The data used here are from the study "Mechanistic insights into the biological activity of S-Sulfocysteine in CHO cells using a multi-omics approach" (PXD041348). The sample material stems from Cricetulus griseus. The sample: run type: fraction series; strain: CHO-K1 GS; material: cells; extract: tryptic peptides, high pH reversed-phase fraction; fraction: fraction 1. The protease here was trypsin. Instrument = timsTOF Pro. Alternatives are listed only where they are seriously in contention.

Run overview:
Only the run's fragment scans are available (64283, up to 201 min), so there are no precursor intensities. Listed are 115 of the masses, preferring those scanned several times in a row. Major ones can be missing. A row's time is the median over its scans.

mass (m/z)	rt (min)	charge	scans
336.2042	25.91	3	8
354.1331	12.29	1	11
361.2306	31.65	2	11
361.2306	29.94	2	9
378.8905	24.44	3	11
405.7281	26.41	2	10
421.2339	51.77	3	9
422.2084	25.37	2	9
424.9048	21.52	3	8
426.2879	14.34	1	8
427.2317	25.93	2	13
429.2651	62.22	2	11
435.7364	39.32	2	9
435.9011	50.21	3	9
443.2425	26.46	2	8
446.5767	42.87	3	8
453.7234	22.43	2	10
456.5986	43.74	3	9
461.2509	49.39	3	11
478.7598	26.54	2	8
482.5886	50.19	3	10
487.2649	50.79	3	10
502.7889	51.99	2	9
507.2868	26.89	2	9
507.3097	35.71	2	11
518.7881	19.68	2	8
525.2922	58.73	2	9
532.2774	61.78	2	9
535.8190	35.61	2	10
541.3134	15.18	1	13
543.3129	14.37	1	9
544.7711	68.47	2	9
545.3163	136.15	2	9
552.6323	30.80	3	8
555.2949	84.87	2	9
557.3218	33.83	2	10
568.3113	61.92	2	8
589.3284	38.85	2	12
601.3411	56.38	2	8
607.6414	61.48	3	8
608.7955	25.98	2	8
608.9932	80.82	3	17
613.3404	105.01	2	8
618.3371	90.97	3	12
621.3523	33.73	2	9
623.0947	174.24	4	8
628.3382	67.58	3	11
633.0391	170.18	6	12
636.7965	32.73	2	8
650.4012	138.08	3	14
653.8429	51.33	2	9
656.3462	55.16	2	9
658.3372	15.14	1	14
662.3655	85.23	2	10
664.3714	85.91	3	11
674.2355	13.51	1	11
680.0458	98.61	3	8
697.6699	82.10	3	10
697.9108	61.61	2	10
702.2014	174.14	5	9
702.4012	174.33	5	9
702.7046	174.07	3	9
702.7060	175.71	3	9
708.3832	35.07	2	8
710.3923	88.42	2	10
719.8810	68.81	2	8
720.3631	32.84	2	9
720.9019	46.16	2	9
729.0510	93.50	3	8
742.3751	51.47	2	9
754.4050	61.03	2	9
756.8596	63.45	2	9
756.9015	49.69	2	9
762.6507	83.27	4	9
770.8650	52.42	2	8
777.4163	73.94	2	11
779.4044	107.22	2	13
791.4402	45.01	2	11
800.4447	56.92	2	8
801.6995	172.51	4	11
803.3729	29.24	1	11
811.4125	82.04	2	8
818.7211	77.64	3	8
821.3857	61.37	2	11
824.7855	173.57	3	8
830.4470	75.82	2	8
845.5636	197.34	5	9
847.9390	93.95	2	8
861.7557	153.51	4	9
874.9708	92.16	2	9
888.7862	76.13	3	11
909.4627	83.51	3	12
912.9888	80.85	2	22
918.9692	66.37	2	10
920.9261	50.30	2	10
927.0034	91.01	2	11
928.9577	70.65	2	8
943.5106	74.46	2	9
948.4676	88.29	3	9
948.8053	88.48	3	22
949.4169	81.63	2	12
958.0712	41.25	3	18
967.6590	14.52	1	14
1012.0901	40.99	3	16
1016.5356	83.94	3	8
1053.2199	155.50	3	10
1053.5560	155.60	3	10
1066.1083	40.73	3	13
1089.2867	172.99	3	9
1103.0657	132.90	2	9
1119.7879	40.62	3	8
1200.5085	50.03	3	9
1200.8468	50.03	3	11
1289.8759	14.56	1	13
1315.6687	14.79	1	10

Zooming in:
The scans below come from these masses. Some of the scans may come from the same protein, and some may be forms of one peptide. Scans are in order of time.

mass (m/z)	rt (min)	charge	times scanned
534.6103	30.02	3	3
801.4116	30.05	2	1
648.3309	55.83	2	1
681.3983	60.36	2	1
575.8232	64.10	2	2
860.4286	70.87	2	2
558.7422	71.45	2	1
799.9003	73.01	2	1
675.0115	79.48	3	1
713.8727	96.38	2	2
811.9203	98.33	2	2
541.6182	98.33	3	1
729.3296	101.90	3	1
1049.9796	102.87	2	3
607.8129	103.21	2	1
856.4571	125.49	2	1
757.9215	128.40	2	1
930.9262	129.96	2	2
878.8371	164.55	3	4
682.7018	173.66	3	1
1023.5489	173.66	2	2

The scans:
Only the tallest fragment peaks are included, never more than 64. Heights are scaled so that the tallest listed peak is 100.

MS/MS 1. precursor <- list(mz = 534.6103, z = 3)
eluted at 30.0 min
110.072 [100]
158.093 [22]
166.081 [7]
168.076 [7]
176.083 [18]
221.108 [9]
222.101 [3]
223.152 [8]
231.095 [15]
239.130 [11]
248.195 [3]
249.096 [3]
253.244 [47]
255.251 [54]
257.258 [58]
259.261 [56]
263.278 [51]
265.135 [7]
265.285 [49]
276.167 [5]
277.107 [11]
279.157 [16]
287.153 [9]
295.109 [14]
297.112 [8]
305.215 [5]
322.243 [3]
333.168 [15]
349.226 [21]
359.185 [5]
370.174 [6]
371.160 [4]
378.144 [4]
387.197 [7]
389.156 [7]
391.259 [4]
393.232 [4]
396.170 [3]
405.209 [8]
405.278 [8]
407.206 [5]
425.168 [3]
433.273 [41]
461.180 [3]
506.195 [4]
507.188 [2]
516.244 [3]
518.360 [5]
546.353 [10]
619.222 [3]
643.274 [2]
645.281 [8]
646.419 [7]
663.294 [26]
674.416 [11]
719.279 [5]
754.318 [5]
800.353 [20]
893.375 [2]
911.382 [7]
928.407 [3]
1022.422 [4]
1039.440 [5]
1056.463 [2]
Ions assigned: y_2 +TR = 276.167, y_3 +E = 405.209, y_5 +EE = 663.294, y_6 +H = 800.353, y_7 +Q = 928.407, y_8 +Q = 1056.463, b_1 +[TMTpro]-Q = 433.273, b_2 +L = 546.353, b_3 +Q = 674.416, y_1-NH3 = 158.093, y_3-H2O = 387.197, y_4-H2O = 516.244, y_5-H2O = 645.281, y_7-NH3 = 911.382, y_8-NH3 = 1039.440, a_1 = 405.278, a_2 = 518.360, a_3 = 646.419, immonium H = 110.072, whole tag = 305.215
Call: [TMTpro]-QLQQHEEETR [0.99]

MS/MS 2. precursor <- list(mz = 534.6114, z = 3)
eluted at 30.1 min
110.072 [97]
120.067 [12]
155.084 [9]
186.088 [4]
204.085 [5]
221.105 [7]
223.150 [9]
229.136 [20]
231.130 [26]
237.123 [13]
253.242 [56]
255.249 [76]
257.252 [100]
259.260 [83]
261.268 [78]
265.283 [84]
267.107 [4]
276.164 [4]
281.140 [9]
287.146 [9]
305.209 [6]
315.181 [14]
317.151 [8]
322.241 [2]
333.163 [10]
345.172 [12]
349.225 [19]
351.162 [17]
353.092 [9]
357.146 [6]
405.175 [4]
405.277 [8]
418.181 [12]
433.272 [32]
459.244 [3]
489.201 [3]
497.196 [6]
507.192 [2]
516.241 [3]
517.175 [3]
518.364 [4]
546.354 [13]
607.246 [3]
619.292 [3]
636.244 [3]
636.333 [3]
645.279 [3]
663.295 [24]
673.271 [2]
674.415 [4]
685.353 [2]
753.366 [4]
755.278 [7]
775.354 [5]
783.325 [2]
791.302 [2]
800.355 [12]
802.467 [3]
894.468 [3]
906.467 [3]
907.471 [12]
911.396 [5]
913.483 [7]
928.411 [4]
Same precursor as scan 1 and at about the same time. Shared peaks include scan 1's b_1, b_2, b_3, y_2, y_5, y_6 and y_7.
Ions assigned: y_2 +TR = 276.164, y_5 +EEE = 663.295, y_6 +H = 800.355, y_7 +Q = 928.411, b_1 +[TMTpro]-Q = 433.272, b_2 +L = 546.354, b_3 +Q = 674.415, b_4 +Q = 802.467, y_4-H2O = 516.241, y_5-H2O = 645.279, y_6-NH3 = 783.325, y_7-NH3 = 911.396, a_1 = 405.277, a_2 = 518.364, immonium H = 110.072
Call: [TMTpro]-QLQQHEEETR [0.99]

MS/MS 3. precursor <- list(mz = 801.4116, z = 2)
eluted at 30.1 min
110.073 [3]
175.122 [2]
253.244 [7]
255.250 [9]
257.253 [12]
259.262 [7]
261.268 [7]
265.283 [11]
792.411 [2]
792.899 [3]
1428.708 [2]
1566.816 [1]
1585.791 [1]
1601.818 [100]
Ions assigned: y_1 +R = 175.122, parent-H2O²⁺ = 792.411, parent-NH3²⁺ = 792.899, parent = 1601.818, immonium H = 110.073
Call: [TMTpro]-QLQQHEEETR [0.60]

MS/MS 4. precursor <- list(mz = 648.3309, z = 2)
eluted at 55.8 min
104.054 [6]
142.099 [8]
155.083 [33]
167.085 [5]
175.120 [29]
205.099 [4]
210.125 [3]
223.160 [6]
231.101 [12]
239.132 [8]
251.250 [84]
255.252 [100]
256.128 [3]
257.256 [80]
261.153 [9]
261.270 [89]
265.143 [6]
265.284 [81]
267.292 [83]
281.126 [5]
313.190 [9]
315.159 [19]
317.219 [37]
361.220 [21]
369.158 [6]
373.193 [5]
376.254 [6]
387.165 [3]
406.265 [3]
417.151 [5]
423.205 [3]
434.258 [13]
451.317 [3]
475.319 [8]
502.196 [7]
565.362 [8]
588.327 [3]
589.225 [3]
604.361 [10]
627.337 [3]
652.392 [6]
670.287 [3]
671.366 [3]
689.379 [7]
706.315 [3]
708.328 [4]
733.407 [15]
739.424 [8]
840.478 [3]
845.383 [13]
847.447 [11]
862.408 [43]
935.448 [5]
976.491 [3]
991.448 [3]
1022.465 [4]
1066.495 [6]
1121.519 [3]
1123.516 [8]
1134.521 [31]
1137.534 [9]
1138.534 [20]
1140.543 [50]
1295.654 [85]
Ions assigned: y_1 +R = 175.120, y_3 +SV = 361.220, y_6 +TMD = 708.328, y_8 +PG = 862.408, b_1 +[TMTpro]-E = 434.258, b_3 +PG = 588.327, b_4 +T = 689.379, b_6 +MD = 935.448, b_7 +S = 1022.465, y_8-NH3 = 845.383, b_4-H2O = 671.366, a_1 = 406.265, parent = 1295.654, immonium M = 104.054
Call: [TMTpro]-EPGTMDSVR [0.75]

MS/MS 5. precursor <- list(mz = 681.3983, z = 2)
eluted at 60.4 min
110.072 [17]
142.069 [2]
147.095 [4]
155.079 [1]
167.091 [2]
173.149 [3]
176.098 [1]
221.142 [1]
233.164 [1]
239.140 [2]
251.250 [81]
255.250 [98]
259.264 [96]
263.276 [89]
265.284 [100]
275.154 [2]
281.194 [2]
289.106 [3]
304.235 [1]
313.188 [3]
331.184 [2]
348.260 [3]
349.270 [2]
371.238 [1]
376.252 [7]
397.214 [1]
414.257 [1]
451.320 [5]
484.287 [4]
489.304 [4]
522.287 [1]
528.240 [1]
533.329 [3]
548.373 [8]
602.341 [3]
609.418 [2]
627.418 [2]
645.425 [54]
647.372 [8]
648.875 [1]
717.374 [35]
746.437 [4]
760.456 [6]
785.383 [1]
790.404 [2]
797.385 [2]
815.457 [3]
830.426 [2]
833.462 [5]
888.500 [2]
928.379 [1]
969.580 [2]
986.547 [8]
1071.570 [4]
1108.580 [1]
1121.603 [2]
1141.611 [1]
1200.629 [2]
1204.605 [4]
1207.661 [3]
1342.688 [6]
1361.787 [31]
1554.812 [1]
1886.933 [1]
Ions assigned: y_1 +K[TMTpro] = 451.320, y_2 +P = 548.373, y_3 +P = 645.425, y_4 +D = 760.456, y_6 +PE = 986.547, b_1 +[TMTpro]-A = 376.252, b_3 +PE = 602.341, b_4 +D = 717.374, y_3-H2O = 627.418, a_1 = 348.260, parent = 1361.787
Call: [TMTpro]-APEDPPK[TMTpro] [0.99]

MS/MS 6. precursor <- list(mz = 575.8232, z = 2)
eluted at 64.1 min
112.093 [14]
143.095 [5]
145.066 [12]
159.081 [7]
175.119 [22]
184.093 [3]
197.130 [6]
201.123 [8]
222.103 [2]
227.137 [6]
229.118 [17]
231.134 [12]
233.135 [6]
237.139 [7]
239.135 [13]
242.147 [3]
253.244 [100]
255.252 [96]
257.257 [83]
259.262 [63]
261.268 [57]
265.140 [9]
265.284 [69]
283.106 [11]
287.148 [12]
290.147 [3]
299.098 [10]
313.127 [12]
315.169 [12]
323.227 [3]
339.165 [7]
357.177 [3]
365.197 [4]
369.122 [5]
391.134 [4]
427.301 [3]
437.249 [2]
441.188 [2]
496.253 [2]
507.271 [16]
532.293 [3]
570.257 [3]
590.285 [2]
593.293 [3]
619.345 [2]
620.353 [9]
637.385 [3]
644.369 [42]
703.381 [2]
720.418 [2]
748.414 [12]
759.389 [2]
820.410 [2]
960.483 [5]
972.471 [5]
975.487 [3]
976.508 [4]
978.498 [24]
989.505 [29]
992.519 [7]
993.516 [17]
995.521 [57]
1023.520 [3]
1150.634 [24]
Ions assigned: y_1 +R = 175.119, y_2 +D = 290.147, y_5 +LQL = 644.369, y_6 +D = 759.389, b_2 +[TMTpro]-SD = 507.271, b_3 +L = 620.353, b_4 +Q = 748.414, b_6 +LD = 976.508, a_4 = 720.418, parent = 1150.634
Call: [TMTpro]-SDLQLDR [0.75]

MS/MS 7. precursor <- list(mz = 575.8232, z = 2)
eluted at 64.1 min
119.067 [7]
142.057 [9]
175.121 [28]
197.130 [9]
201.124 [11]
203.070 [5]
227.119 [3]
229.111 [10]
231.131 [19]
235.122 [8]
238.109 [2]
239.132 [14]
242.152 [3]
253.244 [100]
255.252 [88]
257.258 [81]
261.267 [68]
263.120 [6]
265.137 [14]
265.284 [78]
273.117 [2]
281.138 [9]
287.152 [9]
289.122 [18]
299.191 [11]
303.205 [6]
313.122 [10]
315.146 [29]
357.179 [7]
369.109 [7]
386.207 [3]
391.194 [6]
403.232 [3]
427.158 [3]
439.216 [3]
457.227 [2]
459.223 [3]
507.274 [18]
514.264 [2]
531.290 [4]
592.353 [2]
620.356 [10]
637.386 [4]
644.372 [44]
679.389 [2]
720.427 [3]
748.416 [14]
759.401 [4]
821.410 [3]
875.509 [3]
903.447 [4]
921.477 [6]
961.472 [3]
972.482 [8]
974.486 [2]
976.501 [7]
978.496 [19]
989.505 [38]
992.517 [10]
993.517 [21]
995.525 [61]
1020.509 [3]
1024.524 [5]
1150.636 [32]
Ions assigned: y_1 +R = 175.121, y_3 +LD = 403.232, y_4 +Q = 531.290, y_5 +L = 644.372, y_6 +D = 759.401, b_2 +[TMTpro]-SD = 507.274, b_3 +L = 620.356, b_4 +Q = 748.416, y_2-NH3 = 273.117, y_3-NH3 = 386.207, y_4-NH3 = 514.264, a_4 = 720.427, parent = 1150.636
Call: [TMTpro]-SDLQLDR [0.75]

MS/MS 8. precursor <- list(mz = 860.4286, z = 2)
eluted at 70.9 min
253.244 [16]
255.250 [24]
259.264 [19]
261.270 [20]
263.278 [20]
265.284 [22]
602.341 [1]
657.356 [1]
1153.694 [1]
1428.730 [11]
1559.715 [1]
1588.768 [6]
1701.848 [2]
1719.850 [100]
Ions assigned: b_6²⁺ = 657.356, b_7 +D = 1428.730, b_8 +C[Carbamidomethyl] = 1588.768, parent = 1719.850
Call: [TMTpro]-K[TMTpro]EAESC[Carbamidomethyl]DC[Carbamidomethyl]L [0.85]

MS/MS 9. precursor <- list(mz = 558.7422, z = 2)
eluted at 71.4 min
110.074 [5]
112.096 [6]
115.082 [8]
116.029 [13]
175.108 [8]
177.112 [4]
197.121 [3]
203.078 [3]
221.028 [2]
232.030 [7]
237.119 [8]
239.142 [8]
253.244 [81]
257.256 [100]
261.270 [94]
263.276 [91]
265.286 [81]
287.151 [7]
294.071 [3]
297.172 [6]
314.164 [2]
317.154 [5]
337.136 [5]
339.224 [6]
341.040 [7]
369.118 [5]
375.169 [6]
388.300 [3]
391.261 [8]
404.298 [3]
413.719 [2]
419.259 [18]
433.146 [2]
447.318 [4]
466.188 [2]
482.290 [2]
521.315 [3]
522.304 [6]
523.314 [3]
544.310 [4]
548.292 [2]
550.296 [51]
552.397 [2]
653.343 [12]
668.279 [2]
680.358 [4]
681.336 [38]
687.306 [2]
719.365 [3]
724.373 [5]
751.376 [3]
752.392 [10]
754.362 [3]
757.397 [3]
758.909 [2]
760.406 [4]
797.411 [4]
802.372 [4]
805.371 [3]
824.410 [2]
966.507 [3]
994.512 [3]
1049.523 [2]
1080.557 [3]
Ions assigned: y_2 +C[Carbamidomethyl]D = 294.071, b_1 +[TMTpro]-N = 419.259, b_2 +M = 550.296, b_3 +M = 681.336, a_1 = 391.261, a_2 = 522.304, a_3 = 653.343
Call: [TMTpro]-NMMAAC[Carbamidomethyl]D [0.85]

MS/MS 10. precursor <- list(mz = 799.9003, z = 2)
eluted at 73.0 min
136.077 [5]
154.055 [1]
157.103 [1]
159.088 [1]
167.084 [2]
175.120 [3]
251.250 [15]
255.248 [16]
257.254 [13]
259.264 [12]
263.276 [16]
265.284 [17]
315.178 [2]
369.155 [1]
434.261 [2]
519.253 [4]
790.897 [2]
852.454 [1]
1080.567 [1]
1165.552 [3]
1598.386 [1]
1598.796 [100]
Ions assigned: y_1 +R = 175.120, y_4 +SEQ = 519.253, y_10 = 1165.552, b_1 +[TMTpro]-E = 434.261, b_5 = 852.454, b_7 +LD = 1080.567, parent-H2O²⁺ = 790.897, immonium Y = 136.077
Call: [TMTpro]-EPSAYLDSEQR [0.80]

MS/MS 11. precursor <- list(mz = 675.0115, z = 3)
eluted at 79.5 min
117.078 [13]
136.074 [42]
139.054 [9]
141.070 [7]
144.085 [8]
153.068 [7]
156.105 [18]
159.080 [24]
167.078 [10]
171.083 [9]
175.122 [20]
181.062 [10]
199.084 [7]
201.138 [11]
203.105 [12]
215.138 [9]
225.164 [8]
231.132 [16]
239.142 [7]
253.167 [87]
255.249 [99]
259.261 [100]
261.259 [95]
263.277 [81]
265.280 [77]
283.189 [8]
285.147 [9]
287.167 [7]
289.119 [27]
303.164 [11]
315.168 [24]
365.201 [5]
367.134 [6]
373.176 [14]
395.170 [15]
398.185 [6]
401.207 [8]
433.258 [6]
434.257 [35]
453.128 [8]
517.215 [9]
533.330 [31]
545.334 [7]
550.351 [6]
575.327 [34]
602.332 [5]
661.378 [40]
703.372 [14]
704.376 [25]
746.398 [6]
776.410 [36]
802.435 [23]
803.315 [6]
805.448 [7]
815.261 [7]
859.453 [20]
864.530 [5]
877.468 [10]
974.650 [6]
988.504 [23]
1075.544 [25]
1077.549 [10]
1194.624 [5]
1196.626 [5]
Ions assigned: y_1 +R = 175.122, y_6 = 703.372, y_7 +V = 802.435, y_9 +GE = 988.504, y_10 +S = 1075.544, b_1 +[TMTpro]-E = 434.257, b_2 +V = 533.330, b_3 +Q = 661.378, b_4 +D = 776.410, b_5 +T = 877.468, b_5-H2O = 859.453, int(VQS) = 315.168
Call: [TMTpro]-EVQDTASGEVQSAELR [0.99]

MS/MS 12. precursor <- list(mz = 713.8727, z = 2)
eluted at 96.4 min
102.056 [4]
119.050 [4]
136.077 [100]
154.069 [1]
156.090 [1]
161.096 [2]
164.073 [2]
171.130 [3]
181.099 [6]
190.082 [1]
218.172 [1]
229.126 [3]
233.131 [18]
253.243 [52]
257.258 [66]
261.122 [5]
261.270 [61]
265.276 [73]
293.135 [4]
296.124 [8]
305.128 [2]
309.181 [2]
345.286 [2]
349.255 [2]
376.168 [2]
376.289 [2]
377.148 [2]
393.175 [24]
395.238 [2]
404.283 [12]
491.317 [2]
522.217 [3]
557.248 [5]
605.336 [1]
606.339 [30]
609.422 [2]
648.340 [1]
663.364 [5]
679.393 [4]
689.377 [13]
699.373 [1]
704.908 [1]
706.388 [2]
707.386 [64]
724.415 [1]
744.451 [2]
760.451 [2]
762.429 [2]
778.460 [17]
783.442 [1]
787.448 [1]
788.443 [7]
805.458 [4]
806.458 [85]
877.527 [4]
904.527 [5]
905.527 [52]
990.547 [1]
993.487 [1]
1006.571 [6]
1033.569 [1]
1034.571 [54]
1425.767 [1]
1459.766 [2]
Ions assigned: y_2 +YN = 296.124, y_3 +P = 393.175, y_4 +E = 522.217, b_1 +[TMTpro]-V = 404.283, b_2 +S = 491.317, b_3 +D = 606.339, b_4 +T = 707.386, b_5 +V = 806.458, b_6 +V = 905.527, b_7 +E = 1034.571, b_4-H2O = 689.377, b_5-H2O = 788.443, a_1 = 376.289, a_4 = 679.393, a_5 = 778.460, a_6 = 877.527, a_7 = 1006.571, int(PY) = 261.122, immonium E = 102.056, immonium Y = 136.077
Call: [TMTpro]-VSDTVVEPYN [0.99]

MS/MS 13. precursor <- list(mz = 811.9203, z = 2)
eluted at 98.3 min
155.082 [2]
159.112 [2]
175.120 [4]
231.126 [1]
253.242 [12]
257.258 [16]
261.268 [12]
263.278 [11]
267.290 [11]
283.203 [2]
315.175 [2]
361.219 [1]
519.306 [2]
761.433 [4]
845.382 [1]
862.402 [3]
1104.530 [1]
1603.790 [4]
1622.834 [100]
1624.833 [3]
Ions assigned: y_1 +R = 175.120, y_3 +SV = 361.219, y_8 = 862.402, y_10 +LE = 1104.530, b_2 +[TMTpro]-VD = 519.306, b_4 +LE = 761.433, y_8-NH3 = 845.382, parent = 1622.834
Call: [TMTpro]-VDLEPGTMDSVR [0.90]

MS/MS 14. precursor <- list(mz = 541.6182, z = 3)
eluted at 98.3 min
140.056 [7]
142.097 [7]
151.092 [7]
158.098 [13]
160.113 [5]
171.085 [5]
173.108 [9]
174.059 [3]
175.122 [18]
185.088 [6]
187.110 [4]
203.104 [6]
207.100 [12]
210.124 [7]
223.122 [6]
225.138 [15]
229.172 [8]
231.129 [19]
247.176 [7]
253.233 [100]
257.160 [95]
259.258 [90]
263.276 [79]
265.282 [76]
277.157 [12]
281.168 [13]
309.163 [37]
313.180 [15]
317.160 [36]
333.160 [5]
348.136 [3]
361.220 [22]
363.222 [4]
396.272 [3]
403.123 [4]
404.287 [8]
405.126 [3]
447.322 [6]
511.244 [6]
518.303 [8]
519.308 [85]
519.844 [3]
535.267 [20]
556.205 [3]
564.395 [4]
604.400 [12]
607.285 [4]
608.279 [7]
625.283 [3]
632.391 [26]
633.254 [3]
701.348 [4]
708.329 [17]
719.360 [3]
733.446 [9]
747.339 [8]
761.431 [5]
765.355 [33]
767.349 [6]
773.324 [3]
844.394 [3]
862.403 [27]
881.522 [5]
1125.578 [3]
The same neutral mass as scan 13, in a different charge state and at about the same time. Shared peaks include scan 13's b_2, b_4, y_1, y_3 and y_8.
Ions assigned: y_1 +R = 175.122, y_3 +SV = 361.220, y_5 +MD = 607.285, y_6 +T = 708.329, y_7 +G = 765.355, y_8 +P = 862.403, b_1 +[TMTpro]-V = 404.287, b_2 +D = 519.308, b_3 +L = 632.391, b_4 +E = 761.431, y_2-NH3 = 257.160, y_7-H2O = 747.339, y_8-H2O = 844.394, a_3 = 604.400
Call: [TMTpro]-VDLEPGTMDSVR [0.99]

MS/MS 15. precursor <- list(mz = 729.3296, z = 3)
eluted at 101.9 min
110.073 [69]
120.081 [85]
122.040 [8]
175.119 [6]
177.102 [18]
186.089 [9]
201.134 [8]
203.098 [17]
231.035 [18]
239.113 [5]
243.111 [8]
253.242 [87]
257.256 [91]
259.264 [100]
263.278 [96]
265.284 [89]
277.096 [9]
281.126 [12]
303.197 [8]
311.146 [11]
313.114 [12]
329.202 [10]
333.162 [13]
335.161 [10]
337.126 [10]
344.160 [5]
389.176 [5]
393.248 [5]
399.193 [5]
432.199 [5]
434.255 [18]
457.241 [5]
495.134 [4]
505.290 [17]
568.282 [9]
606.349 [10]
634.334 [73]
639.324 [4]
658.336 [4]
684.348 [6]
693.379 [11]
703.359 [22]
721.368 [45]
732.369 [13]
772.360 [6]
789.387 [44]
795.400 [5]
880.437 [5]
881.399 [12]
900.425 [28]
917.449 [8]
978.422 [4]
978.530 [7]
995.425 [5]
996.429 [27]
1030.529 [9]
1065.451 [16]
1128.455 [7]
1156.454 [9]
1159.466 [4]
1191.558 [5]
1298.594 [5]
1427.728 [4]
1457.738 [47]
Ions assigned: y_2 +HS = 243.111, y_3 +T = 344.160, y_4 +L = 457.241, y_6 +FQ = 732.369, y_7 +G = 789.387, y_8 +Q = 917.449, y_9 +L = 1030.529, b_1 +[TMTpro]-E = 434.255, b_2 +A = 505.290, b_3 +E = 634.334, b_4 +S = 721.368, b_5 +C[Carbamidomethyl] = 881.399, b_6 +D = 996.429, b_7 +C[Carbamidomethyl] = 1156.454, y_5-NH3 = 568.282, y_7-NH3 = 772.360, y_8-NH3 = 900.425, b_4-H2O = 703.359, b_6-H2O = 978.422, a_3 = 606.349, a_7 = 1128.455, immonium H = 110.073, immonium F = 120.081
Call: [TMTpro]-EAESC[Carbamidomethyl]DC[Carbamidomethyl]LQGFQLTHS [0.99]

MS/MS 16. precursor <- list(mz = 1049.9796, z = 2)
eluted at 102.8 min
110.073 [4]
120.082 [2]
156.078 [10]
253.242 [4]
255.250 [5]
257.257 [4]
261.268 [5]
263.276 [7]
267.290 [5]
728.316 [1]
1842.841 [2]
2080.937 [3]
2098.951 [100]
Ions assigned: y_1 +H = 156.078, b_13 = 1842.841, parent = 2098.951, immonium H = 110.073, immonium F = 120.082
Call: [TMTpro]-EAESC[Carbamidomethyl]DC[Carbamidomethyl]LQGFQLTH [0.60]

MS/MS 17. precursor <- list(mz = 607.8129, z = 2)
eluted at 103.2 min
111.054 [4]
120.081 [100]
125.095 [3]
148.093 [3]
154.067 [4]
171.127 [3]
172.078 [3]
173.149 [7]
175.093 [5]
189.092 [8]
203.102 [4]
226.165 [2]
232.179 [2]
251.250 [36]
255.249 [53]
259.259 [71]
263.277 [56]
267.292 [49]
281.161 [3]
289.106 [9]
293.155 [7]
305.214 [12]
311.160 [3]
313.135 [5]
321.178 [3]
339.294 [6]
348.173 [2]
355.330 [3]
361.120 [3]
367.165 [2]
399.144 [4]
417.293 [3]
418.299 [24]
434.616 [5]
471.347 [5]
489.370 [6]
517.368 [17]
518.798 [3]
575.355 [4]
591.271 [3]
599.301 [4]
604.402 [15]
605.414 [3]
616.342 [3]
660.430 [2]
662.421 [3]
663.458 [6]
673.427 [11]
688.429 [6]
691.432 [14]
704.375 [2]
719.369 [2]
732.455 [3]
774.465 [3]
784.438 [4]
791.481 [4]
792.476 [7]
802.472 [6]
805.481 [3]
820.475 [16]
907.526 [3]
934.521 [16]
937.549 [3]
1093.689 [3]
Ions assigned: b_1 +[TMTpro]-L = 418.299, b_2 +V = 517.368, b_3 +S = 604.402, b_4 +S = 691.432, b_5 +E = 820.475, b_6 +N = 934.521, b_4-H2O = 673.427, b_5-H2O = 802.472, a_2 = 489.370, a_5 = 792.476, parent-NH3²⁺ = 599.301, immonium F = 120.081, whole tag = 305.214
Call: [TMTpro]-LVSSENFD [0.98]

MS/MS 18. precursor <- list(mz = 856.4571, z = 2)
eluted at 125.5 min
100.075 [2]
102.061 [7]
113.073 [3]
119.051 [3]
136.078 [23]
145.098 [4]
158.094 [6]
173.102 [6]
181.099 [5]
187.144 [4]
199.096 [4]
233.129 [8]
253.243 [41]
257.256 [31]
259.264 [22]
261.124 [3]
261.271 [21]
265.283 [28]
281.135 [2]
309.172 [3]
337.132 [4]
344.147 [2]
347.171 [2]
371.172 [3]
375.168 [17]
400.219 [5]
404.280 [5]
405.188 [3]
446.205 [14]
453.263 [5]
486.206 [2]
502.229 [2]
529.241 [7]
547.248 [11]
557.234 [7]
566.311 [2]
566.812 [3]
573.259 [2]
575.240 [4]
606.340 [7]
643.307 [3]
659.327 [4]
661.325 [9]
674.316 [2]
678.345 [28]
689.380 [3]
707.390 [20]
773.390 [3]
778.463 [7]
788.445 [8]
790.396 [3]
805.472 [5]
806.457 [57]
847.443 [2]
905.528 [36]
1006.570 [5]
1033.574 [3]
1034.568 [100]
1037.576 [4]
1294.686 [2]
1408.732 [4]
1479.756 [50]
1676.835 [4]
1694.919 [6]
Against scan 12, the neutral mass is about 285.17 Da heavier. The peaks in common include scan 12's b_1, b_3, b_4, b_5, b_6 and b_7. Moved by the same mass: that scan's y_3 to 678.345 (y_6 here).
Ions assigned: y_6 = 678.345, b_1 +[TMTpro]-V = 404.280, b_3 +SD = 606.340, b_4 +T = 707.390, b_5 +V = 806.457, b_6 +V = 905.528, b_7 +E = 1034.568, b_9 +PY = 1294.686, b_10 +N = 1408.732, b_11 +A = 1479.756, y_4-H2O = 400.219, y_6-NH3 = 661.325, b_4-H2O = 689.380, b_5-H2O = 788.445, a_5 = 778.463, a_7 = 1006.570, parent-H2O²⁺ = 847.443, int(PY-CO) = 233.129, int(PY) = 261.124, int(PYN) = 375.168, int(PYNA) = 446.205, int(PYNAT) = 547.248, immonium Y = 136.078
Call: [TMTpro]-VSDTVVEPYNATL [0.99]

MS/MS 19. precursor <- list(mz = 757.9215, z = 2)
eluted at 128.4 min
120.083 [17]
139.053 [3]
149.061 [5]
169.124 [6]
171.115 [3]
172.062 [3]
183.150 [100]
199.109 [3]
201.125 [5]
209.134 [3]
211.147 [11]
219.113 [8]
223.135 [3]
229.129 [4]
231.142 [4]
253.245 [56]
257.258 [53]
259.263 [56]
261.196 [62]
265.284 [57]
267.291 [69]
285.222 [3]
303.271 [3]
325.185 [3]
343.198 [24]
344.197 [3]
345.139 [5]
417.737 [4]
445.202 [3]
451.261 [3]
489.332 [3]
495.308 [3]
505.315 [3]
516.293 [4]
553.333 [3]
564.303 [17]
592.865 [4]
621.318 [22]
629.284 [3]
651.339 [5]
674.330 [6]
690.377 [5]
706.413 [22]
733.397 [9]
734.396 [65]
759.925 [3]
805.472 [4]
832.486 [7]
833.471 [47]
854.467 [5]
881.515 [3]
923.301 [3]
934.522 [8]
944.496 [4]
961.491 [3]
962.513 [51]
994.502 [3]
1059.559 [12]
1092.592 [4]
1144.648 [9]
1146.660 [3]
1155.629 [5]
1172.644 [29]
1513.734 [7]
Ions assigned: y_3 +PLN = 343.198, y_5 +PI = 553.333, b_3 +[TMTpro]-SGD = 564.303, b_4 +G = 621.318, b_5 +I = 734.396, b_6 +V = 833.471, b_7 +E = 962.513, b_8 +P = 1059.559, b_9 +I = 1172.644, y_3-H2O = 325.185, y_9-NH3 = 934.522, b_7-H2O = 944.496, a_6 = 805.472, a_9 = 1144.648
Call: [TMTpro]-SGDGIVEPIPLN [0.99]

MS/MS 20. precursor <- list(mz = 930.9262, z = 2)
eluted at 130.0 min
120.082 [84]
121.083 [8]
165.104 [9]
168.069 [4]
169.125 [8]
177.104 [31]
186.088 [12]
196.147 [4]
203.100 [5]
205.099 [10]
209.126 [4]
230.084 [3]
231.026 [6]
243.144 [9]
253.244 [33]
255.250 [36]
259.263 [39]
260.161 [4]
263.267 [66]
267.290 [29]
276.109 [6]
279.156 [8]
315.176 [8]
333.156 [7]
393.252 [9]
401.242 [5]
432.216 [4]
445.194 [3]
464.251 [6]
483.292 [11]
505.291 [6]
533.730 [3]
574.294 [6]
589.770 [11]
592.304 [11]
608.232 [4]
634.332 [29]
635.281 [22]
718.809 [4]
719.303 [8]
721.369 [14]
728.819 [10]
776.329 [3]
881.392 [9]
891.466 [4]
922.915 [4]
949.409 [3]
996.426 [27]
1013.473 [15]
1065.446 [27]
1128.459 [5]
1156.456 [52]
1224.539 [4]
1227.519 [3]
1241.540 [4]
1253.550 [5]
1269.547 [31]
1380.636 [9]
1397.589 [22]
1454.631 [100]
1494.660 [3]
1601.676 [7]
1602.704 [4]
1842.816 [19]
Against scan 15, this peptide measures about 325.13 Da lighter. Shared peaks include that scan's b_2, b_3, b_4, b_5, b_6 and b_7. Moved by the same mass: that scan's y_7 to 464.251 (y_4 here).
Ions assigned: y_2 +QL = 260.161, y_4 +GF = 464.251, y_5 +Q = 592.304, y_10 = 1227.519, b_2 +[TMTpro]-EA = 505.291, b_3 +E = 634.332, b_4 +S = 721.369, b_5 +C[Carbamidomethyl] = 881.392, b_6 +D = 996.426, b_7 +C[Carbamidomethyl] = 1156.456, b_8 +L = 1269.547, b_9 +Q = 1397.589, b_10 +G = 1454.631, b_11 +F = 1601.676, a_7 = 1128.459, a_8 = 1241.540, int(GF-CO) = 177.104, int(QG) = 186.088, int(GF) = 205.099, int(QGF) = 333.156, immonium F = 120.082
Call: [TMTpro]-EAESC[Carbamidomethyl]DC[Carbamidomethyl]LQGFQL [0.99]

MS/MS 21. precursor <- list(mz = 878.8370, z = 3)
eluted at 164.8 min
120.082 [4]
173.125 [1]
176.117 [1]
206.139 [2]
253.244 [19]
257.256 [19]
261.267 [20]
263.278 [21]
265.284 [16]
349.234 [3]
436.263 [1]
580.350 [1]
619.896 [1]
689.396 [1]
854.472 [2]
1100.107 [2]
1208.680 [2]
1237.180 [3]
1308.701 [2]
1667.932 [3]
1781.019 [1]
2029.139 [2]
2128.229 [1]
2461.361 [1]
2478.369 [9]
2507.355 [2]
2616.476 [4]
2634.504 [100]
Ions assigned: y_12 = 1667.932, y_13 +I = 1781.019, y_15 +TF = 2029.139, y_16 +V = 2128.229, y_17²⁺ +A = 1100.107, b_5 = 854.472, b_4-H2O = 689.396, b_10-H2O = 1308.701, immonium F = 120.082
Call: [TMTpro]-MAVTFIGNSTAIQELFK[TMTpro]R [0.90]

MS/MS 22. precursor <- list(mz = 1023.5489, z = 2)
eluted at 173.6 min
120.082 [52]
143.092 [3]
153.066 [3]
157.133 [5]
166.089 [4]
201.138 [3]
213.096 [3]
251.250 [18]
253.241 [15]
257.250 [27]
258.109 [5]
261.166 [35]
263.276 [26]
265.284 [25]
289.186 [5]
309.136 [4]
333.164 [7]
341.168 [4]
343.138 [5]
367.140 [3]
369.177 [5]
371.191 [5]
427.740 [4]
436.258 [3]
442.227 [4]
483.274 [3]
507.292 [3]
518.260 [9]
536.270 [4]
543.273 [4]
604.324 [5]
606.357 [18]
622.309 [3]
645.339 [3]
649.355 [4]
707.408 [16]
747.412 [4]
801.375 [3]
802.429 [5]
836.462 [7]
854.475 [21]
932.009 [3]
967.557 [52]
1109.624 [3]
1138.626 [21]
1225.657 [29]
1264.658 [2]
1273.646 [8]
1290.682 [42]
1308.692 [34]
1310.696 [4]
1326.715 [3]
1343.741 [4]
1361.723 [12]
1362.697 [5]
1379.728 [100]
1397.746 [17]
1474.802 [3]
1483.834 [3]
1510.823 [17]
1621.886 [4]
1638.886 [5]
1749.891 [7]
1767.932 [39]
Ions assigned: y_1 +F = 166.089, y_4 +QEL = 536.270, y_5 +I = 649.355, b_1 +[TMTpro]-M = 436.258, b_2 +A = 507.292, b_3 +V = 606.357, b_4 +T = 707.408, b_5 +F = 854.475, b_6 +I = 967.557, b_8 +GN = 1138.626, b_9 +S = 1225.657, b_10 +T = 1326.715, b_11 +A = 1397.746, b_12 +I = 1510.823, b_13 +Q = 1638.886, b_14 +E = 1767.932, y_4-H2O = 518.260, b_5-H2O = 836.462, b_10-H2O = 1308.692, b_11-H2O = 1379.728, b_14-H2O = 1749.891, int(QE) = 258.109, int(IQE) = 371.191, int(AIQE) = 442.227, immonium F = 120.082
Call: [TMTpro]-MAVTFIGNSTAIQELF [0.99]

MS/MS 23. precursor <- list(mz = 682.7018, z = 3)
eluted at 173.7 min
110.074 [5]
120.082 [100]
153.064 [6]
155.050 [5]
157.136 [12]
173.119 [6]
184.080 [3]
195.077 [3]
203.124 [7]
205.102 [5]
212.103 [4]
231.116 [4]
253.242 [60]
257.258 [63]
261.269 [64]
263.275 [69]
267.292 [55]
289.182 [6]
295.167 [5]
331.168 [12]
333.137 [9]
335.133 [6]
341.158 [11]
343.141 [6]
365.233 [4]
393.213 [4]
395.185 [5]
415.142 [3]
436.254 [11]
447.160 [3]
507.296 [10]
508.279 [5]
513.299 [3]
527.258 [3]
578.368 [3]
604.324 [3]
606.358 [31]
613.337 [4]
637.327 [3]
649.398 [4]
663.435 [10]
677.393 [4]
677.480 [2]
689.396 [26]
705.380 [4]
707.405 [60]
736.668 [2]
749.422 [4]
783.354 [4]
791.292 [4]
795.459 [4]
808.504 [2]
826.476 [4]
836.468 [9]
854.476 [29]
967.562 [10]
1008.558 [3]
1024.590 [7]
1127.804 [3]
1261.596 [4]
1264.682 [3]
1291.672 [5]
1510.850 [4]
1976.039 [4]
Same neutral mass as scan 22, at another charge and at about the same time. Recurring here: that scan's b_1, b_2, b_3, b_4, b_5, b_6 and b_12.
Ions assigned: b_1 +[TMTpro]-M = 436.254, b_2 +A = 507.296, b_3 +V = 606.358, b_4 +T = 707.405, b_5 +F = 854.476, b_6 +I = 967.562, b_7 +G = 1024.590, b_12 = 1510.850, b_4-H2O = 689.396, b_5-H2O = 836.468, a_3 = 578.368, a_5 = 826.476, immonium F = 120.082
Call: [TMTpro]-MAVTFIGNSTAIQELF [0.99]

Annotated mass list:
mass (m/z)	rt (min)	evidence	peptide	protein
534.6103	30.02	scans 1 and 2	[TMTpro]-QLQQHEEETR	Mrps31
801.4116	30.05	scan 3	[TMTpro]-QLQQHEEETR (uncertain)	Mrps31, if the peptide is right
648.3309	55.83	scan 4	[TMTpro]-EPGTMDSVR (uncertain)	TUBB5, if the peptide is right
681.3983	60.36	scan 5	[TMTpro]-APEDPPK[TMTpro]	Mrps31
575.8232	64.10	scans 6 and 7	[TMTpro]-SDLQLDR (uncertain)	TUBB5, if the peptide is right
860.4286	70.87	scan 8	[TMTpro]-K[TMTpro]EAESC[Carbamidomethyl]DC[Carbamidomethyl]L	TUBB5
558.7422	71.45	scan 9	[TMTpro]-NMMAAC[Carbamidomethyl]D	TUBB5
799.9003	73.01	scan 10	[TMTpro]-EPSAYLDSEQR (uncertain)	ATP-binding cassette sub-family E member 1 (A0A061I9K1), if the peptide is right
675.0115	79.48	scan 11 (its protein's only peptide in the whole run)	[TMTpro]-EVQDTASGEVQSAELR	Ppp1r18 (rests on one peptide)
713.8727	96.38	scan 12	[TMTpro]-VSDTVVEPYN	TUBB5
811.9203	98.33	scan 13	[TMTpro]-VDLEPGTMDSVR	TUBB5
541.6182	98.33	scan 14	[TMTpro]-VDLEPGTMDSVR	TUBB5
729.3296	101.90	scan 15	[TMTpro]-EAESC[Carbamidomethyl]DC[Carbamidomethyl]LQGFQLTHS	TUBB5
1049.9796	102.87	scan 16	[TMTpro]-EAESC[Carbamidomethyl]DC[Carbamidomethyl]LQGFQLTH (uncertain)	TUBB5, if the peptide is right
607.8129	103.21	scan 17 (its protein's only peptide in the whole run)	[TMTpro]-LVSSENFD	Fabp4 (rests on one peptide)
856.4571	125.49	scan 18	[TMTpro]-VSDTVVEPYNATL	TUBB5
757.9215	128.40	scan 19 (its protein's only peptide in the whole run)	[TMTpro]-SGDGIVEPIPLN	Gpatch11 (rests on one peptide)
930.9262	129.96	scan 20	[TMTpro]-EAESC[Carbamidomethyl]DC[Carbamidomethyl]LQGFQL	TUBB5
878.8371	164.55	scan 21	[TMTpro]-MAVTFIGNSTAIQELFK[TMTpro]R	TUBB5
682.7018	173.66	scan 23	[TMTpro]-MAVTFIGNSTAIQELF	TUBB5
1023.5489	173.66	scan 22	[TMTpro]-MAVTFIGNSTAIQELF	TUBB5

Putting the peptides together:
- Scans 1, 2 and 5: 2 peptides of Small ribosomal subunit protein mS31 (Mrps31, A0A061IIF5). These scans cover residues 130-136 and 171-180 of its 387 residues. Scan 3 may belong here too.
- Scans 8, 9, 12, 13, 14, 15, 18, 20, 21, 22 and 23: 9 peptides of Tubulin beta-5 chain (TUBB5, P69893). These scans cover residues 66-77, 122-138, 175-187, 298-304 and 363-380 of its 444 residues. Scans 4, 6, 7 and 16 may belong here too.